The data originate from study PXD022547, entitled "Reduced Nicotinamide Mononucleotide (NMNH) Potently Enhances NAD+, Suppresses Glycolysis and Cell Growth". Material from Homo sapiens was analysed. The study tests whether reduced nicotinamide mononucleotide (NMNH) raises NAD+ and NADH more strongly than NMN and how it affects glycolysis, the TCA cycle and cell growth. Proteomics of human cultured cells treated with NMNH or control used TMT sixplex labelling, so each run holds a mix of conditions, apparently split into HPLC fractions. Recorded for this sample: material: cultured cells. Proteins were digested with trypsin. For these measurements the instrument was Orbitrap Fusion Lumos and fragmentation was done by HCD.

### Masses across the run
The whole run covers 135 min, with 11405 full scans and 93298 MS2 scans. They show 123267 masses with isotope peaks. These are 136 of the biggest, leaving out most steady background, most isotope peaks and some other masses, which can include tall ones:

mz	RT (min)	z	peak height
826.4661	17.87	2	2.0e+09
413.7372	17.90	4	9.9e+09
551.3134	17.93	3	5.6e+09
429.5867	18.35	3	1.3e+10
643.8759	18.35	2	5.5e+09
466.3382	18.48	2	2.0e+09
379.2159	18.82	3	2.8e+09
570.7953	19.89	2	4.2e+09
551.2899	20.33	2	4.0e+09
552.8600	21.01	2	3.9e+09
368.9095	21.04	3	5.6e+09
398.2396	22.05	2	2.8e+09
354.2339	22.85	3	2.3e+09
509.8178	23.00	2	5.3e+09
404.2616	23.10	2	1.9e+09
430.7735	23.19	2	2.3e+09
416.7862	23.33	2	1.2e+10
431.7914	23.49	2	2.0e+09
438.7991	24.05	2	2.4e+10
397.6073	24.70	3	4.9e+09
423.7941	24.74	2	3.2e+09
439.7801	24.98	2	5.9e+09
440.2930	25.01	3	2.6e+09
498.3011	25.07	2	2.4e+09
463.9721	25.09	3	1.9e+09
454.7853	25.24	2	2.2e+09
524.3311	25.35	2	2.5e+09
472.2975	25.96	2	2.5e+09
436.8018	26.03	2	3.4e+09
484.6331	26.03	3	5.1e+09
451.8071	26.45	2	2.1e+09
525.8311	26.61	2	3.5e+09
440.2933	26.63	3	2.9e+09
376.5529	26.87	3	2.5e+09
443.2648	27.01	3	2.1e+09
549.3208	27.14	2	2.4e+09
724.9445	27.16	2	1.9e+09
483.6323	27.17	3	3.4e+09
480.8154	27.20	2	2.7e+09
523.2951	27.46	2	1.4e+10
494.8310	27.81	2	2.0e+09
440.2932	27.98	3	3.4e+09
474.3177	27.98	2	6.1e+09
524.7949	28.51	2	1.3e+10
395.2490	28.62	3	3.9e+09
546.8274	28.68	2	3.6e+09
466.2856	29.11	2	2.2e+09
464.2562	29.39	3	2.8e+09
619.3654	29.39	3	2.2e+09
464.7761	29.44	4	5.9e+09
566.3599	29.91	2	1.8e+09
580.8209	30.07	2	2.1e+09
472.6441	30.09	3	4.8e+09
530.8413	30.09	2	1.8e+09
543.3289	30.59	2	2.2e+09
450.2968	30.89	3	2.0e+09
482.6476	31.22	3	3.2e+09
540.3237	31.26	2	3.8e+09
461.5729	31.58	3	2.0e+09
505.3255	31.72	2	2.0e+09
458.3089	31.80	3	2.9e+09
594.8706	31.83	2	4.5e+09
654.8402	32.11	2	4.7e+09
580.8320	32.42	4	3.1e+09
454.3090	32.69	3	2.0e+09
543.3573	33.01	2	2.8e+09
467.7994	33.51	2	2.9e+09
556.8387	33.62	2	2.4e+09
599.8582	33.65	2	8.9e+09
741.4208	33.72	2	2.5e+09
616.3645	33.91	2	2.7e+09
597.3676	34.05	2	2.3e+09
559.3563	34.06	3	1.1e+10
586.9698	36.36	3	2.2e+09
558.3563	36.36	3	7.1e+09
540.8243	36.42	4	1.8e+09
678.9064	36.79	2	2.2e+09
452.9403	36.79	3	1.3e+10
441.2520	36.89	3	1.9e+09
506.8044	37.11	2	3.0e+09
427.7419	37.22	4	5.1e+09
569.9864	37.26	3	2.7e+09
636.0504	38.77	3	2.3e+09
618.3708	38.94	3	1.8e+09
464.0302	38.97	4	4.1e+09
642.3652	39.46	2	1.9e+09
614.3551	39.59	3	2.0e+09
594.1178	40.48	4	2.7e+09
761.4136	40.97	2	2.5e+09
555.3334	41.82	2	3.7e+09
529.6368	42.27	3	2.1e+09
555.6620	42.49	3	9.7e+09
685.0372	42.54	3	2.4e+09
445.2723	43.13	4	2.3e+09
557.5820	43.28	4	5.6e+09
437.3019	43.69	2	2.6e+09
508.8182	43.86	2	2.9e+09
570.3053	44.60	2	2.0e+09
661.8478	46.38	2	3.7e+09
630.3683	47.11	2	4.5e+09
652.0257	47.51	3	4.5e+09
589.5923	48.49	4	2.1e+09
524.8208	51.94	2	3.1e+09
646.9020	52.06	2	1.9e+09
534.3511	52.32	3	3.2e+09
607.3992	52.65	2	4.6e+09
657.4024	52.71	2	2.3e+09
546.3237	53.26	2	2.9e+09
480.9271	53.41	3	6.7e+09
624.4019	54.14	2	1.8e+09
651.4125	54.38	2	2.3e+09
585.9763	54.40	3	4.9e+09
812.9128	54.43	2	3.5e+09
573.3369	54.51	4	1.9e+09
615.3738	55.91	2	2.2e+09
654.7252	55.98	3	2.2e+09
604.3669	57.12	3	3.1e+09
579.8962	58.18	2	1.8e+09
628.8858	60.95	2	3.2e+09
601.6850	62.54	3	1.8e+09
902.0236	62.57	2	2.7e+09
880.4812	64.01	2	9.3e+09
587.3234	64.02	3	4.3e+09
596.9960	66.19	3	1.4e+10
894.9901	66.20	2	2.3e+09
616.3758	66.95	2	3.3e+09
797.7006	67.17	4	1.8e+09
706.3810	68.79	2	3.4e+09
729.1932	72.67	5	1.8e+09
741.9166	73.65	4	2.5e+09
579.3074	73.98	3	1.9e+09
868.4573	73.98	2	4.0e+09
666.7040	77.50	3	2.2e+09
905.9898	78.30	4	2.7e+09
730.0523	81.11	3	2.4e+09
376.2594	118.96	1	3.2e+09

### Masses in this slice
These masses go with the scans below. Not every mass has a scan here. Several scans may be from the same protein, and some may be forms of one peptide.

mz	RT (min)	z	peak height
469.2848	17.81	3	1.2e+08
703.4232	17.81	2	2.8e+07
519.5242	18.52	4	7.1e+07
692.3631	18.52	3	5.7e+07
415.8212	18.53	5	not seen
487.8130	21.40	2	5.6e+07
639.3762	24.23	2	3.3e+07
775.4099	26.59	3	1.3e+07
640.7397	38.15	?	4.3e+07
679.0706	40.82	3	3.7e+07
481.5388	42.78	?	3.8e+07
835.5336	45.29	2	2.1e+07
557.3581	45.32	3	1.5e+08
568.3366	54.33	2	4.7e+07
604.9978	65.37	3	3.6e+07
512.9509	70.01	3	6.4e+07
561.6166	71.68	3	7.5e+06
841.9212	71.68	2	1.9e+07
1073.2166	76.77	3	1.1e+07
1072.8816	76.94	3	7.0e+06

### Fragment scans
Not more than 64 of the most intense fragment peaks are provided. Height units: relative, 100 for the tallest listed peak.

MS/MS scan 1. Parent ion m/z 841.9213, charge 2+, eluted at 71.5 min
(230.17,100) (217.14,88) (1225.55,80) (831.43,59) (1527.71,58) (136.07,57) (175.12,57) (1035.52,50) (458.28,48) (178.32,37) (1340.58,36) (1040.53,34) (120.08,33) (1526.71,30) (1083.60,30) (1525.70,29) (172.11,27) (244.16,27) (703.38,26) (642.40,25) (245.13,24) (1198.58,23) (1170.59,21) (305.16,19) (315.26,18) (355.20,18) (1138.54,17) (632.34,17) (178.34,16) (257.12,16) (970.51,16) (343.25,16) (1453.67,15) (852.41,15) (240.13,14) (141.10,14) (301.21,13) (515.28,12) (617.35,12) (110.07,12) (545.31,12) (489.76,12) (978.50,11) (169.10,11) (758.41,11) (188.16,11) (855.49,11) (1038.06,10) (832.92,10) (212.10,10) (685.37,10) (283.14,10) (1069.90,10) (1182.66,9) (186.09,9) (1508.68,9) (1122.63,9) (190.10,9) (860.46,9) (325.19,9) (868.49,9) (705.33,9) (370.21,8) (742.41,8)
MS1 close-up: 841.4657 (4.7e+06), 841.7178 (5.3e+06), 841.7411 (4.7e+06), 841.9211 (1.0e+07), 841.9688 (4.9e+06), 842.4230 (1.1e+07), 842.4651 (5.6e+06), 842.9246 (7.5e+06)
Peak assignments: 175.12 y1; 705.33 y5; 852.41 y6; 1225.55 y10; 1340.58 y11; 343.25 b1; 458.28 b2; 545.31 b3; 632.34 b4; 703.38 b5; 831.43 b6; 978.50 b7; 1035.52 b8; 1198.58 b9; 305.16 y2-NH3; 685.37 b5-H2O; 315.26 a1; 1170.59 a9; 832.92 p-H2O²⁺; 120.08 F immonium; 136.07 Y immonium; 230.17 whole tag
Candidate sequences:
1) (+229.16)-LDSSAQFGYYFR	0.99
From: DNA mismatch repair protein Msh2 (MSH2, P43246)

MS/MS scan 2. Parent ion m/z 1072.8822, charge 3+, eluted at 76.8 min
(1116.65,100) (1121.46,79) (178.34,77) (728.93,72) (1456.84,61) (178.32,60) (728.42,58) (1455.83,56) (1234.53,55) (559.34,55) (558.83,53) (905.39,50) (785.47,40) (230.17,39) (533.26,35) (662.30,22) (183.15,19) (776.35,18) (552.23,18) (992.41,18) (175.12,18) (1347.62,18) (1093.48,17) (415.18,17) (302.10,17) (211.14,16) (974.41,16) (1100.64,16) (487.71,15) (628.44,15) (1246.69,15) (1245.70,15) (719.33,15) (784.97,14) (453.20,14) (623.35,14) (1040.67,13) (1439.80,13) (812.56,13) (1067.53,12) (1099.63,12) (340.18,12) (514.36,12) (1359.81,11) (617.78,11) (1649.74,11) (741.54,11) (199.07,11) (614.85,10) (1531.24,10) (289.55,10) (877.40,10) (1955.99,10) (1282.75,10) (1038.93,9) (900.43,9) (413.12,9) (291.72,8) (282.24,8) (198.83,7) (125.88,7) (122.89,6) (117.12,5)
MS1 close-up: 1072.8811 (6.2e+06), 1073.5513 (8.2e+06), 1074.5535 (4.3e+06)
Peak assignments: 175.12 y1; 1116.65 y8; 558.83 y8²⁺; 1245.70 y9; 623.35 y9²⁺; 1455.83 y11; 728.42 y11²⁺; 784.97 y12²⁺; 533.26 b3; 662.30 b4; 719.33 b5; 776.35 b6; 905.39 b7; 992.41 b8; 1121.46 b9; 1234.53 b10; 1347.62 b11; 1099.63 y8-NH3; 614.85 y9-NH3²⁺; 974.41 b8-H2O; 183.15 LP-CO internal; 211.14 LP internal; 302.10 GDE internal; 340.18 PLE internal; 415.18 LGED internal; 230.17 whole tag; 559.34 y8²⁺ M+1; 728.93 y11²⁺ M+1; 1100.64 y8-NH3 M+1; 1456.84 y11 M+1
Candidate sequences:
1) (+229.16)-MGDEGGESELLGEDLPLEPSVTK(+229.16)AER	0.99
From: C-Jun-amino-terminal kinase-interacting protein 4 (SPAG9, O60271)

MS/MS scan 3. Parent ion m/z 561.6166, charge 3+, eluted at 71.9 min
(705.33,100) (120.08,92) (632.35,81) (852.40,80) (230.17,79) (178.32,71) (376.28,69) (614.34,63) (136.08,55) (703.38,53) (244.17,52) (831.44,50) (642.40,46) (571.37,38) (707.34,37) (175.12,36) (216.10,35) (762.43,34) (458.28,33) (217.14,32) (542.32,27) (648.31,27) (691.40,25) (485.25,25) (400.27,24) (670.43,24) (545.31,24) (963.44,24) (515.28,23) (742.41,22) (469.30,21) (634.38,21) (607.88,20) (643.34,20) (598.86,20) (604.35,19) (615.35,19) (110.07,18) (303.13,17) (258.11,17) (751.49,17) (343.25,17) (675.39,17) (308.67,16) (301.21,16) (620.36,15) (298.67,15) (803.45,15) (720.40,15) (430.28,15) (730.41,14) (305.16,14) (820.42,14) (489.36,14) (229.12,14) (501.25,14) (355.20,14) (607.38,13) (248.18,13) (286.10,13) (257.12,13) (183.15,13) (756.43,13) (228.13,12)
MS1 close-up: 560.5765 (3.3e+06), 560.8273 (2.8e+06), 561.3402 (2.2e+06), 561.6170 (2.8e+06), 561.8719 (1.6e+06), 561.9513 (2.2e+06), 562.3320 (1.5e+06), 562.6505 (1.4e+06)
Same neutral mass as scan 1, at another charge and at about the same time. Recurring here: scan 1's b2, b3, b4, b5, b6, y1, y5 and y6.
Peak assignments: 175.12 y1; 485.25 y3; 648.31 y4; 705.33 y5; 852.40 y6; 343.25 b1; 458.28 b2; 545.31 b3; 632.35 b4; 703.38 b5; 831.44 b6; 305.16 y2-NH3; 963.44 y7-NH3; 614.34 b4-H2O; 430.28 a2; 604.35 a4; 675.39 a5; 803.45 a6; 120.08 F immonium; 136.08 Y immonium; 230.17 whole tag
Candidate sequences:
1) (+229.16)-LDSSAQFGYYFR	0.99
From: DNA mismatch repair protein Msh2 (MSH2, P43246)

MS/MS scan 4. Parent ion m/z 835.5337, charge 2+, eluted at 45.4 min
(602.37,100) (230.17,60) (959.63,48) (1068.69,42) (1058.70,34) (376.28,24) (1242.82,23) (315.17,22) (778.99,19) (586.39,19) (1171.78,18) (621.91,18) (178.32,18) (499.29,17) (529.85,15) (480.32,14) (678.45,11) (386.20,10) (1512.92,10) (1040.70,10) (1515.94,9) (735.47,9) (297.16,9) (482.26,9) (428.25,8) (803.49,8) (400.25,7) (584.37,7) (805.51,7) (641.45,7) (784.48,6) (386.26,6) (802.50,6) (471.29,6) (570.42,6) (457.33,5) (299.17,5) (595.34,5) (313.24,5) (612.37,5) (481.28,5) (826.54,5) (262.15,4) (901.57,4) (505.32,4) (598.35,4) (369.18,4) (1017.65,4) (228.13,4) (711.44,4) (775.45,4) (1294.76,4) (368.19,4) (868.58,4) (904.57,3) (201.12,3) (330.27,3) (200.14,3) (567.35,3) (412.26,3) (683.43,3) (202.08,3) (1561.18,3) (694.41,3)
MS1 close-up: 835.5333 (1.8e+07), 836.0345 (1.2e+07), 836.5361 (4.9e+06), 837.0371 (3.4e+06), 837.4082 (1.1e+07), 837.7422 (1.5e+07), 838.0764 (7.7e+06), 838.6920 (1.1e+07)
Peak assignments: 376.28 y1; 505.32 y2; 602.37 y3; 959.63 y4; 1058.70 y5; 529.85 y5²⁺; 1171.78 y6; 586.39 y6²⁺; 1242.82 y7; 621.91 y7²⁺; 678.45 y8²⁺; 735.47 y9²⁺; 778.99 y10²⁺; 201.12 b2; 315.17 b3; 428.25 b4; 499.29 b5; 612.37 b6; 711.44 b7; 1068.69 b8; 1040.70 y5-H2O; 297.16 b3-H2O; 481.28 b5-H2O; 482.26 b5-NH3; 595.34 b6-NH3; 694.41 b7-NH3; 400.25 a4; 471.29 a5; 200.14 NL-CO internal; 202.08 SN internal; 228.13 NL internal; 299.17 NLA internal; 386.20 SNLA internal; 457.33 VK(+229.16) internal; 570.42 LVK(+229.16) internal; 641.45 ALVK(+229.16) internal; 683.43 VK(+229.16)PE internal; 230.17 whole tag
Candidate sequences:
1) LSNLALVK(+229.16)PEK(+229.16)	0.99
From: Programmed cell death protein 5 (PDCD5, O14737)

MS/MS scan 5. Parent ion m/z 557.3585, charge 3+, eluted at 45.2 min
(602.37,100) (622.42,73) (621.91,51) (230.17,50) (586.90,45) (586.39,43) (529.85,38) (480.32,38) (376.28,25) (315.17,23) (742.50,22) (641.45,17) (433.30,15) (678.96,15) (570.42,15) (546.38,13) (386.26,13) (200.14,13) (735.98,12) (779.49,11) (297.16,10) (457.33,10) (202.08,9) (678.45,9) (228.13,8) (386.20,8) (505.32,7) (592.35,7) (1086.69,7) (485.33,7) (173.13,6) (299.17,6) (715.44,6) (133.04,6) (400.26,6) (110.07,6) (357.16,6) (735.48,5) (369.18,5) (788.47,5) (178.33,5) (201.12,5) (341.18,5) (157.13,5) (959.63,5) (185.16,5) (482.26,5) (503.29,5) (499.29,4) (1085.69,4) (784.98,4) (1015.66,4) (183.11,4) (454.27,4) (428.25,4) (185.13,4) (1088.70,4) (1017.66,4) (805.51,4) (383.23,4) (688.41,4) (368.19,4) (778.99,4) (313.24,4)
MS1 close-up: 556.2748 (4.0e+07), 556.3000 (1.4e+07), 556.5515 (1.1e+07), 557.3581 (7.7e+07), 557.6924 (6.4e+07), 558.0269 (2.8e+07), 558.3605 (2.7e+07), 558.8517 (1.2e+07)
Same neutral mass as scan 4, in a different charge state and at about the same time. Shared peaks include scan 4's y3, y4, y5²⁺, y6²⁺, y7²⁺, y8²⁺, y9²⁺ and y10²⁺.
Peak assignments: 376.28 y1; 505.32 y2; 602.37 y3; 959.63 y4; 480.32 y4²⁺; 529.85 y5²⁺; 586.39 y6²⁺; 621.91 y7²⁺; 678.45 y8²⁺; 735.48 y9²⁺; 778.99 y10²⁺; 201.12 b2; 315.17 b3; 428.25 b4; 499.29 b5; 183.11 b2-H2O; 297.16 b3-H2O; 482.26 b5-NH3; 173.13 a2; 400.26 a4; 157.13 LA-CO internal; 185.13 LA internal; 200.14 NL-CO internal; 202.08 SN internal; 228.13 NL internal; 299.17 NLA internal; 386.20 SNLA internal; 457.33 VK(+229.16) internal; 570.42 LVK(+229.16) internal; 641.45 ALVK(+229.16) internal; 230.17 whole tag; 586.90 y6²⁺ M+1; 622.42 y7²⁺ M+1
Candidate sequences:
1) LSNLALVK(+229.16)PEK(+229.16)	0.99
From: Programmed cell death protein 5 (PDCD5, O14737)

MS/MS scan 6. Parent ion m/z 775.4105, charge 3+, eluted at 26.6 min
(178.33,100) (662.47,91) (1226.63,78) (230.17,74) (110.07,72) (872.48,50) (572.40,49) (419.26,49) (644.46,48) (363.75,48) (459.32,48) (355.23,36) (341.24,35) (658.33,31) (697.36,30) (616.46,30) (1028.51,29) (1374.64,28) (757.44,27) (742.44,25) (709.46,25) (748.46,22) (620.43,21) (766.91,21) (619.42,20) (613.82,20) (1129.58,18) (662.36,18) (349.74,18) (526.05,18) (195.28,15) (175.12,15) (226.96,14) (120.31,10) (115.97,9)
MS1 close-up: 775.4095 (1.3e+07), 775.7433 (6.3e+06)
Peak assignments: 175.12 y1; 658.33 y6; 1028.51 y9; 1374.64 y13; 459.32 b2; 572.40 b3; 709.46 b4; 355.23 b4²⁺; 419.26 b5²⁺; 110.07 H immonium; 230.17 whole tag
Candidate sequences:
1) TK(+229.16)LHQLSGSDQLESTAHSR	0.90
From: C-Jun-amino-terminal kinase-interacting protein 4 (SPAG9, O60271)

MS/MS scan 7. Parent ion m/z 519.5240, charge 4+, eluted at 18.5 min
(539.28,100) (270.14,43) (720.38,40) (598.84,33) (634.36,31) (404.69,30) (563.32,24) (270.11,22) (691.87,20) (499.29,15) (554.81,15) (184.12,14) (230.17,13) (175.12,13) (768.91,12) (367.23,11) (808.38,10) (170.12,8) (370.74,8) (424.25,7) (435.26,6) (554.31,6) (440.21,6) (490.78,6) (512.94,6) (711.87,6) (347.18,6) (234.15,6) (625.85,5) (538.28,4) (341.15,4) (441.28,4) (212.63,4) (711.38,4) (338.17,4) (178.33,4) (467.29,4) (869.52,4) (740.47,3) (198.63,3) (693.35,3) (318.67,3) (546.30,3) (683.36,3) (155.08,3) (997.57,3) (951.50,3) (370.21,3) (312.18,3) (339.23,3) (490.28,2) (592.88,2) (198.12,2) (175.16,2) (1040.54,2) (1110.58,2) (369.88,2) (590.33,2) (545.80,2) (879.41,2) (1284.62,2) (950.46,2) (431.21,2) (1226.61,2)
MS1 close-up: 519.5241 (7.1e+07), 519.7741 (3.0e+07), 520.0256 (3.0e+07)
Peak assignments: 175.12 y1; 312.18 y2; 740.47 y4; 370.74 y4²⁺; 869.52 y5; 435.26 y5²⁺; 997.57 y6; 499.29 y6²⁺; 563.32 y7²⁺; 598.84 y8²⁺; 634.36 y9²⁺; 691.87 y10²⁺; 720.38 y11²⁺; 768.91 y12²⁺; 512.94 y12³⁺; 367.23 b1; 184.12 b1²⁺; 424.25 b2; 212.63 b2²⁺; 539.28 b3; 270.14 b3²⁺; 318.67 b4²⁺; 693.35 b5; 347.18 b5²⁺; 808.38 b6; 404.69 b6²⁺; 879.41 b7; 440.21 b7²⁺; 950.46 b8; 490.28 y6-H2O²⁺; 490.78 y6-NH3²⁺; 554.31 y7-H2O²⁺; 554.81 y7-NH3²⁺; 590.33 y8-NH3²⁺; 625.85 y9-NH3²⁺; 683.36 y10-NH3²⁺; 711.38 y11-H2O²⁺; 711.87 y11-NH3²⁺; 338.17 b5-H2O²⁺; 431.21 b7-H2O²⁺; 339.23 a1; 155.08 PG internal; 270.11 GDP internal; 341.15 PGDA internal; 230.17 whole tag
Candidate sequences:
1) (+229.16)-HGDPGDAAQQEAK(+229.16)HR	0.99
From: Programmed cell death protein 5 (PDCD5, O14737)

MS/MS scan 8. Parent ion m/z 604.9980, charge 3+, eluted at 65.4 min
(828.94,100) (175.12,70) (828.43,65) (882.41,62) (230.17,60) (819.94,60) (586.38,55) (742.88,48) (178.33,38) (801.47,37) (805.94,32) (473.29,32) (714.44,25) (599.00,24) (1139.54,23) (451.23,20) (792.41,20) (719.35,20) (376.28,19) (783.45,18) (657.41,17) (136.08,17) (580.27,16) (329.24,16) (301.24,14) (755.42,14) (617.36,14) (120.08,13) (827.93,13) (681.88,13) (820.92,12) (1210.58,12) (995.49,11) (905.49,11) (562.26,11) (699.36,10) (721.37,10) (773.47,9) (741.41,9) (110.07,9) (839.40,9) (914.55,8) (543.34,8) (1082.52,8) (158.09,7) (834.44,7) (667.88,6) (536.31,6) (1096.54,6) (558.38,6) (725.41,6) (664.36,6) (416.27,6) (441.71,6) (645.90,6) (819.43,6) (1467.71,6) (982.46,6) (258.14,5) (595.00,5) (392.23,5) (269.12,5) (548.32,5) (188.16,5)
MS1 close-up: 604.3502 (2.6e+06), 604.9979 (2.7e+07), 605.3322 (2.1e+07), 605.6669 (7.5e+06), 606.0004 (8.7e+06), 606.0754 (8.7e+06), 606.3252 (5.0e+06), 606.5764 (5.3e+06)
Peak assignments: 175.12 y1; 451.23 y3; 580.27 y4; 699.36 y12²⁺; 742.88 y13²⁺; 329.24 b1; 416.27 b2; 473.29 b3; 586.38 b4; 657.41 b5; 714.44 b6; 801.47 b7; 914.55 b8; 617.36 b10²⁺; 681.88 b11²⁺; 755.42 b12²⁺; 819.94 b13²⁺; 158.09 y1-NH3; 562.26 y4-H2O; 719.35 y5-NH3; 882.41 y6-NH3; 441.71 y6-NH3²⁺; 995.49 y7-NH3; 1082.52 y8-NH3; 1139.54 y9-NH3; 1210.58 y10-NH3; 1467.71 y13-NH3; 783.45 b7-H2O; 301.24 a1; 773.47 a7; 599.00 p-H2O³⁺; 258.14 SGL internal; 120.08 F immonium; 136.08 Y immonium; 230.17 whole tag
Candidate sequences:
1) (+229.16)-VSGLAGSIYREFER	0.99
From: C-Jun-amino-terminal kinase-interacting protein 4 (SPAG9, O60271) (or a close relative)

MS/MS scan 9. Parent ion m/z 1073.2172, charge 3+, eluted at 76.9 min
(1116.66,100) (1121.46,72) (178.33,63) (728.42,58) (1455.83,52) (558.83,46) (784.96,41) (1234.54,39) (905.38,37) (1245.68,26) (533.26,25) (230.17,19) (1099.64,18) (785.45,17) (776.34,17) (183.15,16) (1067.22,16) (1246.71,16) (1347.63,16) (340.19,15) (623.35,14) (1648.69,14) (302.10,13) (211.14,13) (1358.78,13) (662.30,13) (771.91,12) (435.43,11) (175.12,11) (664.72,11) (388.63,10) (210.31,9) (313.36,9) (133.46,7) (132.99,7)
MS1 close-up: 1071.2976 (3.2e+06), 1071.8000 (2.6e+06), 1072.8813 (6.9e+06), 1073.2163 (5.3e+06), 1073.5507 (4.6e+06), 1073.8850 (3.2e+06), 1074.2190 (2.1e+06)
Peak assignments: 175.12 y1; 1116.66 y8; 558.83 y8²⁺; 623.35 y9²⁺; 1358.78 y10; 1455.83 y11; 728.42 y11²⁺; 784.96 y12²⁺; 533.26 b3; 662.30 b4; 776.34 b6; 905.38 b7; 1121.46 b9; 1234.54 b10; 1347.63 b11; 1067.22 p-NH3³⁺; 183.15 LP-CO internal; 211.14 LP internal; 302.10 GDE internal; 340.19 PLE internal; 230.17 whole tag
Candidate sequences:
1) (+229.16)-MGDEGGESELLGEDLPLEPSVTK(+229.16)AER as its M+1 isotope	0.99
From: C-Jun-amino-terminal kinase-interacting protein 4 (SPAG9, O60271)

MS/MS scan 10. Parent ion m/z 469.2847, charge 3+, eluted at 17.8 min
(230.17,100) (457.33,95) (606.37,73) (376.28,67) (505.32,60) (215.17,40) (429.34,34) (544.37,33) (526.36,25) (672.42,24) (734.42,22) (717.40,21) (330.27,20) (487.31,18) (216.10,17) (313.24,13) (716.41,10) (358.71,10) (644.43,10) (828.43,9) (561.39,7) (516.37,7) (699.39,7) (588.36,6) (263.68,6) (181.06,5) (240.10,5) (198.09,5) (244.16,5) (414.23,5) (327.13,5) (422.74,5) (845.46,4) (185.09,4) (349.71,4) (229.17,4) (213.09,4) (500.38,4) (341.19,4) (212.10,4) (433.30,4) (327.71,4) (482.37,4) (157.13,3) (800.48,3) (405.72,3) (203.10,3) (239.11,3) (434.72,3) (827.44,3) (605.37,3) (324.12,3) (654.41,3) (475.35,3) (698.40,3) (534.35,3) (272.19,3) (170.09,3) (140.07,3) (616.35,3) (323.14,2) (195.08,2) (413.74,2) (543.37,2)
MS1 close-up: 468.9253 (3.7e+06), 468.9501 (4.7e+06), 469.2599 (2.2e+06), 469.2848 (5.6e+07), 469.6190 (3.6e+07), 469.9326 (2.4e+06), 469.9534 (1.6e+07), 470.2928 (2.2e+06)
Peak assignments: 376.28 y1; 505.32 y2; 606.37 y3; 734.42 y4; 457.33 b2; 229.17 b2²⁺; 544.37 b3; 672.42 b4; 800.48 b5; 487.31 y2-H2O; 244.16 y2-H2O²⁺; 588.36 y3-H2O; 716.41 y4-H2O; 717.40 y4-NH3; 358.71 y4-H2O²⁺; 845.46 y5-NH3; 422.74 y5-H2O²⁺; 526.36 b3-H2O; 263.68 b3-H2O²⁺; 654.41 b4-H2O; 327.71 b4-H2O²⁺; 330.27 a1; 429.34 a2; 516.37 a3; 644.43 a4; 198.09 SQ-H2O internal; 216.10 SQ internal; 230.17 whole tag
Candidate sequences:
1) K(+229.16)VSQQTEK(+229.16)	0.90
From: Programmed cell death protein 5 (PDCD5, O14737)

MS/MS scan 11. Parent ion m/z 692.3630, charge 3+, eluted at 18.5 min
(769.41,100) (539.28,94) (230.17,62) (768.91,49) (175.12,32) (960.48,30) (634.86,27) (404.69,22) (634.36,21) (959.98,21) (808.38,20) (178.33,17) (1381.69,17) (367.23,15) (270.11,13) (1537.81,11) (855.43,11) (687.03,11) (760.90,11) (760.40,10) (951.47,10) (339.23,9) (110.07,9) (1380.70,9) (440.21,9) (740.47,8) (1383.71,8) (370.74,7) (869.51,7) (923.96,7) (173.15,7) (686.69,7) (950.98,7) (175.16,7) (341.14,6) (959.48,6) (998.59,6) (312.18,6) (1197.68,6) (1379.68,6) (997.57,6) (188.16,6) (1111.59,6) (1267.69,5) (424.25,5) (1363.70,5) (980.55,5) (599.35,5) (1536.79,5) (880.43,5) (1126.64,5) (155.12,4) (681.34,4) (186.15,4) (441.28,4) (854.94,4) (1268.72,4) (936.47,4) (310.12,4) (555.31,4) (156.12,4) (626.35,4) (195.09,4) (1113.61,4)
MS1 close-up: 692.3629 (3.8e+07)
The same neutral mass as scan 7, in a different charge state and at about the same time. The peaks in common include that scan's y1, y2, y4, y4²⁺, y5, y6, y9²⁺ and y12²⁺.
Peak assignments: 175.12 y1; 312.18 y2; 740.47 y4; 370.74 y4²⁺; 869.51 y5; 997.57 y6; 1267.69 y9; 634.36 y9²⁺; 1536.79 y12; 768.91 y12²⁺; 854.94 y14²⁺; 367.23 b1; 424.25 b2; 539.28 b3; 808.38 b6; 404.69 b6²⁺; 440.21 b7²⁺; 950.98 b14²⁺; 980.55 y6-NH3; 760.40 y12-NH3²⁺; 339.23 a1; 686.69 p-NH3³⁺; 270.11 GDP internal; 341.14 PGDA internal; 110.07 H immonium; 230.17 whole tag; 634.86 y9²⁺ M+1; 687.03 p-NH3³⁺ M+1; 760.90 y12-NH3²⁺ M+1; 951.47 b14²⁺ M+1
Candidate sequences:
1) (+229.16)-HGDPGDAAQQEAK(+229.16)HR	0.99
From: Programmed cell death protein 5 (PDCD5, O14737)

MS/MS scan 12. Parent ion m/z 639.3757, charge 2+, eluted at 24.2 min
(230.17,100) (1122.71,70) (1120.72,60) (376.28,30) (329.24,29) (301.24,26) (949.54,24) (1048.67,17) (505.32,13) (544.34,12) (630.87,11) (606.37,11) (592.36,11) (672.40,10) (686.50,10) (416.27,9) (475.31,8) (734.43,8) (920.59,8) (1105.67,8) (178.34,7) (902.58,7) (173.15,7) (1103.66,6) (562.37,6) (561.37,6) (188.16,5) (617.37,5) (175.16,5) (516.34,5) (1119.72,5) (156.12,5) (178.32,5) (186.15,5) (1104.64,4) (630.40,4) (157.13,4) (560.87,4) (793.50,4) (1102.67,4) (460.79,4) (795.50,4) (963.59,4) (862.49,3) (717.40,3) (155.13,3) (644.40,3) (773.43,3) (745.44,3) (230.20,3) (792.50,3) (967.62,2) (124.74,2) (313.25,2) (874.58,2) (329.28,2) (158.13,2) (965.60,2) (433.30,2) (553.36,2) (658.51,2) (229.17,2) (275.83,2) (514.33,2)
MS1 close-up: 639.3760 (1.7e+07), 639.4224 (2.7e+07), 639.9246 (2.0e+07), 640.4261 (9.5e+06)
Compared with scan 10, this peptide measures about 128.10 Da lighter. Shared peaks include scan 10's y1, y2, y3 and y4. Moved by the same mass: that scan's b2 to 329.24 (b1 here), b3 to 416.27 (b2 here), b4 to 544.34 (b3 here), b5 to 672.40 (b4 here).
Peak assignments: 376.28 y1; 505.32 y2; 606.37 y3; 734.43 y4; 862.49 y5; 329.24 b1; 416.27 b2; 544.34 b3; 672.40 b4; 717.40 y4-NH3; 301.24 a1; 516.34 a3; 644.40 a4; 630.87 p-NH3²⁺; 230.17 whole tag
Candidate sequences:
1) (+229.16)-VSQQTEK(+229.16)	0.99
From: Programmed cell death protein 5 (PDCD5, O14737)

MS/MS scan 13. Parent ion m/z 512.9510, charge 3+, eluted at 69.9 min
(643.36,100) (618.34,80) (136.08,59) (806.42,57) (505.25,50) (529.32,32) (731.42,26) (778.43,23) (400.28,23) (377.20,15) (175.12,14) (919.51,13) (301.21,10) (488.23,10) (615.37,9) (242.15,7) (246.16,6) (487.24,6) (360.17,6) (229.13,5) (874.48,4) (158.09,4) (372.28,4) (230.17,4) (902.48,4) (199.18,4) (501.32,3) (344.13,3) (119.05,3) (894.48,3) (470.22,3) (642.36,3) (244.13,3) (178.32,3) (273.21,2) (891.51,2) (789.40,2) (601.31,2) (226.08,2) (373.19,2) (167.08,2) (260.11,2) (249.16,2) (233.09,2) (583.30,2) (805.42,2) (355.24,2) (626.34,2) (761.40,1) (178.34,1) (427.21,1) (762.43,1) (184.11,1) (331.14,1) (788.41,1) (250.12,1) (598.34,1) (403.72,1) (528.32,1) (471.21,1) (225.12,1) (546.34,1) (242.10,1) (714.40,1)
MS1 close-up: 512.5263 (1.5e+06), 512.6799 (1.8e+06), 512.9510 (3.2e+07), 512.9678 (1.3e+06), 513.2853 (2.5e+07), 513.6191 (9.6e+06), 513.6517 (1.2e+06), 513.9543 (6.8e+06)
Peak assignments: 175.12 y1; 246.16 y2; 377.20 y3; 505.25 y4; 618.34 y5; 731.42 y6; 894.48 y7; 301.21 b1; 400.28 b2; 529.32 b3; 643.36 b4; 806.42 b5; 919.51 b6; 158.09 y1-NH3; 229.13 y2-NH3; 360.17 y3-NH3; 487.24 y4-H2O; 488.23 y4-NH3; 601.31 y5-NH3; 714.40 y6-NH3; 626.34 b4-NH3; 788.41 b5-H2O; 789.40 b5-NH3; 902.48 b6-NH3; 273.21 a1; 372.28 a2; 501.32 a3; 615.37 a4; 778.43 a5; 891.51 a6; 242.15 IQ internal; 260.11 QM internal; 331.14 QMA internal; 355.24 LIQ internal; 373.19 IQM internal; 136.08 Y immonium; 230.17 whole tag
Candidate sequences:
1) (+229.16)-AVENYLIQMAR	0.99
From: Programmed cell death protein 5 (PDCD5, O14737)

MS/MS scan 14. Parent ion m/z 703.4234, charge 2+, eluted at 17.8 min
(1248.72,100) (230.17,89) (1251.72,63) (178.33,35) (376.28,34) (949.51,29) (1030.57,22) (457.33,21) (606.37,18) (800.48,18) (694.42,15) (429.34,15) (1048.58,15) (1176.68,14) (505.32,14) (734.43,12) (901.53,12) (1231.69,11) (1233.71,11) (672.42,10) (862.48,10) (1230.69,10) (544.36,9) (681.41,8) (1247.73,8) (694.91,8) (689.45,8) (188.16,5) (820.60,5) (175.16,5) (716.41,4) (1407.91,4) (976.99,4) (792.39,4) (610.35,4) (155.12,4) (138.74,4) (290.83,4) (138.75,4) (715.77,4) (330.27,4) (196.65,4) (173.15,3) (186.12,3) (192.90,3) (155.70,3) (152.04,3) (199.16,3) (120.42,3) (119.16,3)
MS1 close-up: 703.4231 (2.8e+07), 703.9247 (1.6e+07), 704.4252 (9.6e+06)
Same neutral mass as scan 10, at another charge and at about the same time. Recurring here: scan 10's b2, b3, b4, b5, y1, y2, y3 and y4.
Peak assignments: 376.28 y1; 505.32 y2; 606.37 y3; 734.43 y4; 862.48 y5; 949.51 y6; 1048.58 y7; 457.33 b2; 544.36 b3; 672.42 b4; 800.48 b5; 901.53 b6; 1030.57 b7; 716.41 y4-H2O; 330.27 a1; 429.34 a2; 694.42 p-H2O²⁺; 694.91 p-NH3²⁺; 230.17 whole tag
Candidate sequences:
1) K(+229.16)VSQQTEK(+229.16)	0.85
2) (+229.16)-KVSQQTEK(+229.16)	0.10
From: Programmed cell death protein 5 (PDCD5, O14737)

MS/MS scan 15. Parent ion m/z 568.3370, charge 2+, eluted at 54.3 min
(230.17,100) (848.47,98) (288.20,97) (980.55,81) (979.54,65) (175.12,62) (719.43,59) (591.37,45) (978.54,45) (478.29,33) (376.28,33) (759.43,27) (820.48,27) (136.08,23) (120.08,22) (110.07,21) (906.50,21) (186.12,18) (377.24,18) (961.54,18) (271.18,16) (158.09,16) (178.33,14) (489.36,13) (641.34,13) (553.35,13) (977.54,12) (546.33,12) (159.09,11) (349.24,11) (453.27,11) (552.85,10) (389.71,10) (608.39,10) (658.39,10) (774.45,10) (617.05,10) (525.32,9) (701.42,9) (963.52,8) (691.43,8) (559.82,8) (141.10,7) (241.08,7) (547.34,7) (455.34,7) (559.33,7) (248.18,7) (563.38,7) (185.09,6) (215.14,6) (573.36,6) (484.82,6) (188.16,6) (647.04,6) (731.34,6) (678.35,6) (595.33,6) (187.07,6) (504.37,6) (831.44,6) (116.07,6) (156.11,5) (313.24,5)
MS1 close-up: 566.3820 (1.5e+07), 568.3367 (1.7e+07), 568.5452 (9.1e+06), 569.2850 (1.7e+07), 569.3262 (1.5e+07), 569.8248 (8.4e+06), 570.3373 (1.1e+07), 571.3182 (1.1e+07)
Peak assignments: 175.12 y1; 288.20 y2; 658.39 y5; 759.43 y6; 377.24 b1; 478.29 b2; 591.37 b3; 719.43 b4; 848.47 b5; 158.09 y1-NH3; 271.18 y2-NH3; 573.36 b3-H2O; 701.42 b4-H2O; 831.44 b5-NH3; 349.24 a1; 563.38 a3; 691.43 a4; 820.48 a5; 559.33 p-H2O²⁺; 559.82 p-NH3²⁺; 215.14 TL internal; 120.08 F immonium; 230.17 whole tag
Candidate sequences:
1) (+229.16)-FTLQELR	0.99
From: RILP-like protein 1 (RILPL1, Q5EBL4) (or a close relative)

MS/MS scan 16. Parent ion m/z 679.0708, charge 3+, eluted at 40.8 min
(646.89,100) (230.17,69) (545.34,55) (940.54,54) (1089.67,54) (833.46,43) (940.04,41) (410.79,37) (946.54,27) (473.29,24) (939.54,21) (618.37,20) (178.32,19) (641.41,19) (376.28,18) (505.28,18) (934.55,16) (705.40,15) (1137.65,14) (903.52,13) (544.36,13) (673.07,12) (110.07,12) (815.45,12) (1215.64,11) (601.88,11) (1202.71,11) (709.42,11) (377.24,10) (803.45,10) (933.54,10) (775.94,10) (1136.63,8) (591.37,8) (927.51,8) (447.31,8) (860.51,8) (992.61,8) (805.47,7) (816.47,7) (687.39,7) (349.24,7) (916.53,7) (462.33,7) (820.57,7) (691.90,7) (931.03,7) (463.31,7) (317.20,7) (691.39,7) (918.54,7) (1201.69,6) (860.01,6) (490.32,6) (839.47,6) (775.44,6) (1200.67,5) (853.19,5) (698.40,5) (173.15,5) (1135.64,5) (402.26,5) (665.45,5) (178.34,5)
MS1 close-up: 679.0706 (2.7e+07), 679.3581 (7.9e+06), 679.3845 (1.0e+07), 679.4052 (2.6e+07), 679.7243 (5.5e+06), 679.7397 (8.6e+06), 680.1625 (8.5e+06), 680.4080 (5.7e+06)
Peak assignments: 376.28 y1; 463.31 y2; 820.57 y3; 410.79 y3²⁺; 992.61 y5; 1089.67 y6; 545.34 y6²⁺; 601.88 y7²⁺; 709.42 y9²⁺; 860.01 y12²⁺; 317.20 b1; 505.28 b3; 618.37 b4; 705.40 b5; 833.46 b6; 946.54 b7; 1215.64 b10; 687.39 b5-H2O; 815.45 b6-H2O; 673.07 p-H2O³⁺; 230.17 whole tag; 860.51 y12²⁺ M+1
Candidate sequences:
1) (+229.16)-SSTLSQLPGDK(+229.16)SK(+229.16)	0.99
From: C-Jun-amino-terminal kinase-interacting protein 4 (SPAG9, O60271)

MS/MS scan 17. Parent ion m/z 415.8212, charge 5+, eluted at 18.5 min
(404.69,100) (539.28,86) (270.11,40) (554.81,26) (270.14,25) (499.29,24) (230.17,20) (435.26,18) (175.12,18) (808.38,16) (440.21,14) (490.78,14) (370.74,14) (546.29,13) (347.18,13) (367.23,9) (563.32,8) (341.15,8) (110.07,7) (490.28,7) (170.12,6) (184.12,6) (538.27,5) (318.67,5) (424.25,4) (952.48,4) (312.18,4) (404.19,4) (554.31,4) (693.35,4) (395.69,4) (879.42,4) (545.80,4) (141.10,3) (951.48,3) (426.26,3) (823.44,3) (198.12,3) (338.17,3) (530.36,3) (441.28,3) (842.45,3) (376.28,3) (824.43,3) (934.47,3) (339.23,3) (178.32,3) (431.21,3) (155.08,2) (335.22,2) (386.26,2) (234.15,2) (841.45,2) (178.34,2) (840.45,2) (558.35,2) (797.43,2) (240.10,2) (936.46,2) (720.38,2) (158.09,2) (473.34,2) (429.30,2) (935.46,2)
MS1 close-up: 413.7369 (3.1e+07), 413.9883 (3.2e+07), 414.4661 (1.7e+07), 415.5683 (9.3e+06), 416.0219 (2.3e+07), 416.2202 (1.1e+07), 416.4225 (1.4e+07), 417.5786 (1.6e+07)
The same neutral mass as scan 11, in a different charge state and at about the same time. The peaks in common include scan 11's b2, b3, b6, b6²⁺, b7²⁺, y1, y2 and y4²⁺.
Peak assignments: 175.12 y1; 312.18 y2; 335.22 y3²⁺; 370.74 y4²⁺; 435.26 y5²⁺; 499.29 y6²⁺; 563.32 y7²⁺; 720.38 y11²⁺; 367.23 b1; 184.12 b1²⁺; 424.25 b2; 539.28 b3; 270.14 b3²⁺; 318.67 b4²⁺; 693.35 b5; 347.18 b5²⁺; 808.38 b6; 404.69 b6²⁺; 879.42 b7; 440.21 b7²⁺; 158.09 y1-NH3; 426.26 y5-H2O²⁺; 490.28 y6-H2O²⁺; 490.78 y6-NH3²⁺; 554.31 y7-H2O²⁺; 554.81 y7-NH3²⁺; 338.17 b5-H2O²⁺; 395.69 b6-H2O²⁺; 431.21 b7-H2O²⁺; 339.23 a1; 155.08 PG internal; 270.11 GDP internal; 341.15 PGDA internal; 429.30 AK(+229.16) internal; 558.35 EAK(+229.16) internal; 110.07 H immonium; 230.17 whole tag
Candidate sequences:
1) (+229.16)-HGDPGDAAQQEAK(+229.16)HR	0.99
From: Programmed cell death protein 5 (PDCD5, O14737)

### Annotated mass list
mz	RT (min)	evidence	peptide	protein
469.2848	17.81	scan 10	K(+229.16)VSQQTEK(+229.16)	PDCD5
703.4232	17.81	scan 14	K(+229.16)VSQQTEK(+229.16) (site uncertain)	PDCD5
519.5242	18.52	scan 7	(+229.16)-HGDPGDAAQQEAK(+229.16)HR	PDCD5
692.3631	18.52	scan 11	(+229.16)-HGDPGDAAQQEAK(+229.16)HR	PDCD5
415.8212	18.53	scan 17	(+229.16)-HGDPGDAAQQEAK(+229.16)HR	PDCD5
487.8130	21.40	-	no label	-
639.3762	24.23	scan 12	(+229.16)-VSQQTEK(+229.16)	PDCD5
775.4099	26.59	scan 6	TK(+229.16)LHQLSGSDQLESTAHSR	SPAG9
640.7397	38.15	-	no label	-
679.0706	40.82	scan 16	(+229.16)-SSTLSQLPGDK(+229.16)SK(+229.16)	SPAG9
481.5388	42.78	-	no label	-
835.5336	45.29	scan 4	LSNLALVK(+229.16)PEK(+229.16)	PDCD5
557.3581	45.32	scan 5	LSNLALVK(+229.16)PEK(+229.16)	PDCD5
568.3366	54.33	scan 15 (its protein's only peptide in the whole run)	(+229.16)-FTLQELR	RILPL1 (or a close relative) (rests on one peptide)
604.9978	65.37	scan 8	(+229.16)-VSGLAGSIYREFER	SPAG9 (or a close relative)
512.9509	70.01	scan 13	(+229.16)-AVENYLIQMAR	PDCD5
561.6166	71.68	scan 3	(+229.16)-LDSSAQFGYYFR	MSH2
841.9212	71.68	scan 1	(+229.16)-LDSSAQFGYYFR	MSH2
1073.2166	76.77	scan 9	(+229.16)-MGDEGGESELLGEDLPLEPSVTK(+229.16)AER as its M+1 isotope	SPAG9
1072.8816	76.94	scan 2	(+229.16)-MGDEGGESELLGEDLPLEPSVTK(+229.16)AER	SPAG9

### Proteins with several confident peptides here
- Scans 2, 6, 8, 9 and 16: 4 peptides of C-Jun-amino-terminal kinase-interacting protein 4 (SPAG9, O60271). These scans cover residues 24-37, 177-195, 593-605 and 1283-1308 of its 1321 residues. 1 of the peptides could also come from a close relative.
- Scans 4, 5, 7, 10, 11, 12, 13, 14 and 17: 5 peptides of Programmed cell death protein 5 (PDCD5, O14737). These scans cover residues 21-35, 56-66, 69-79 and 98-105 of its 125 residues.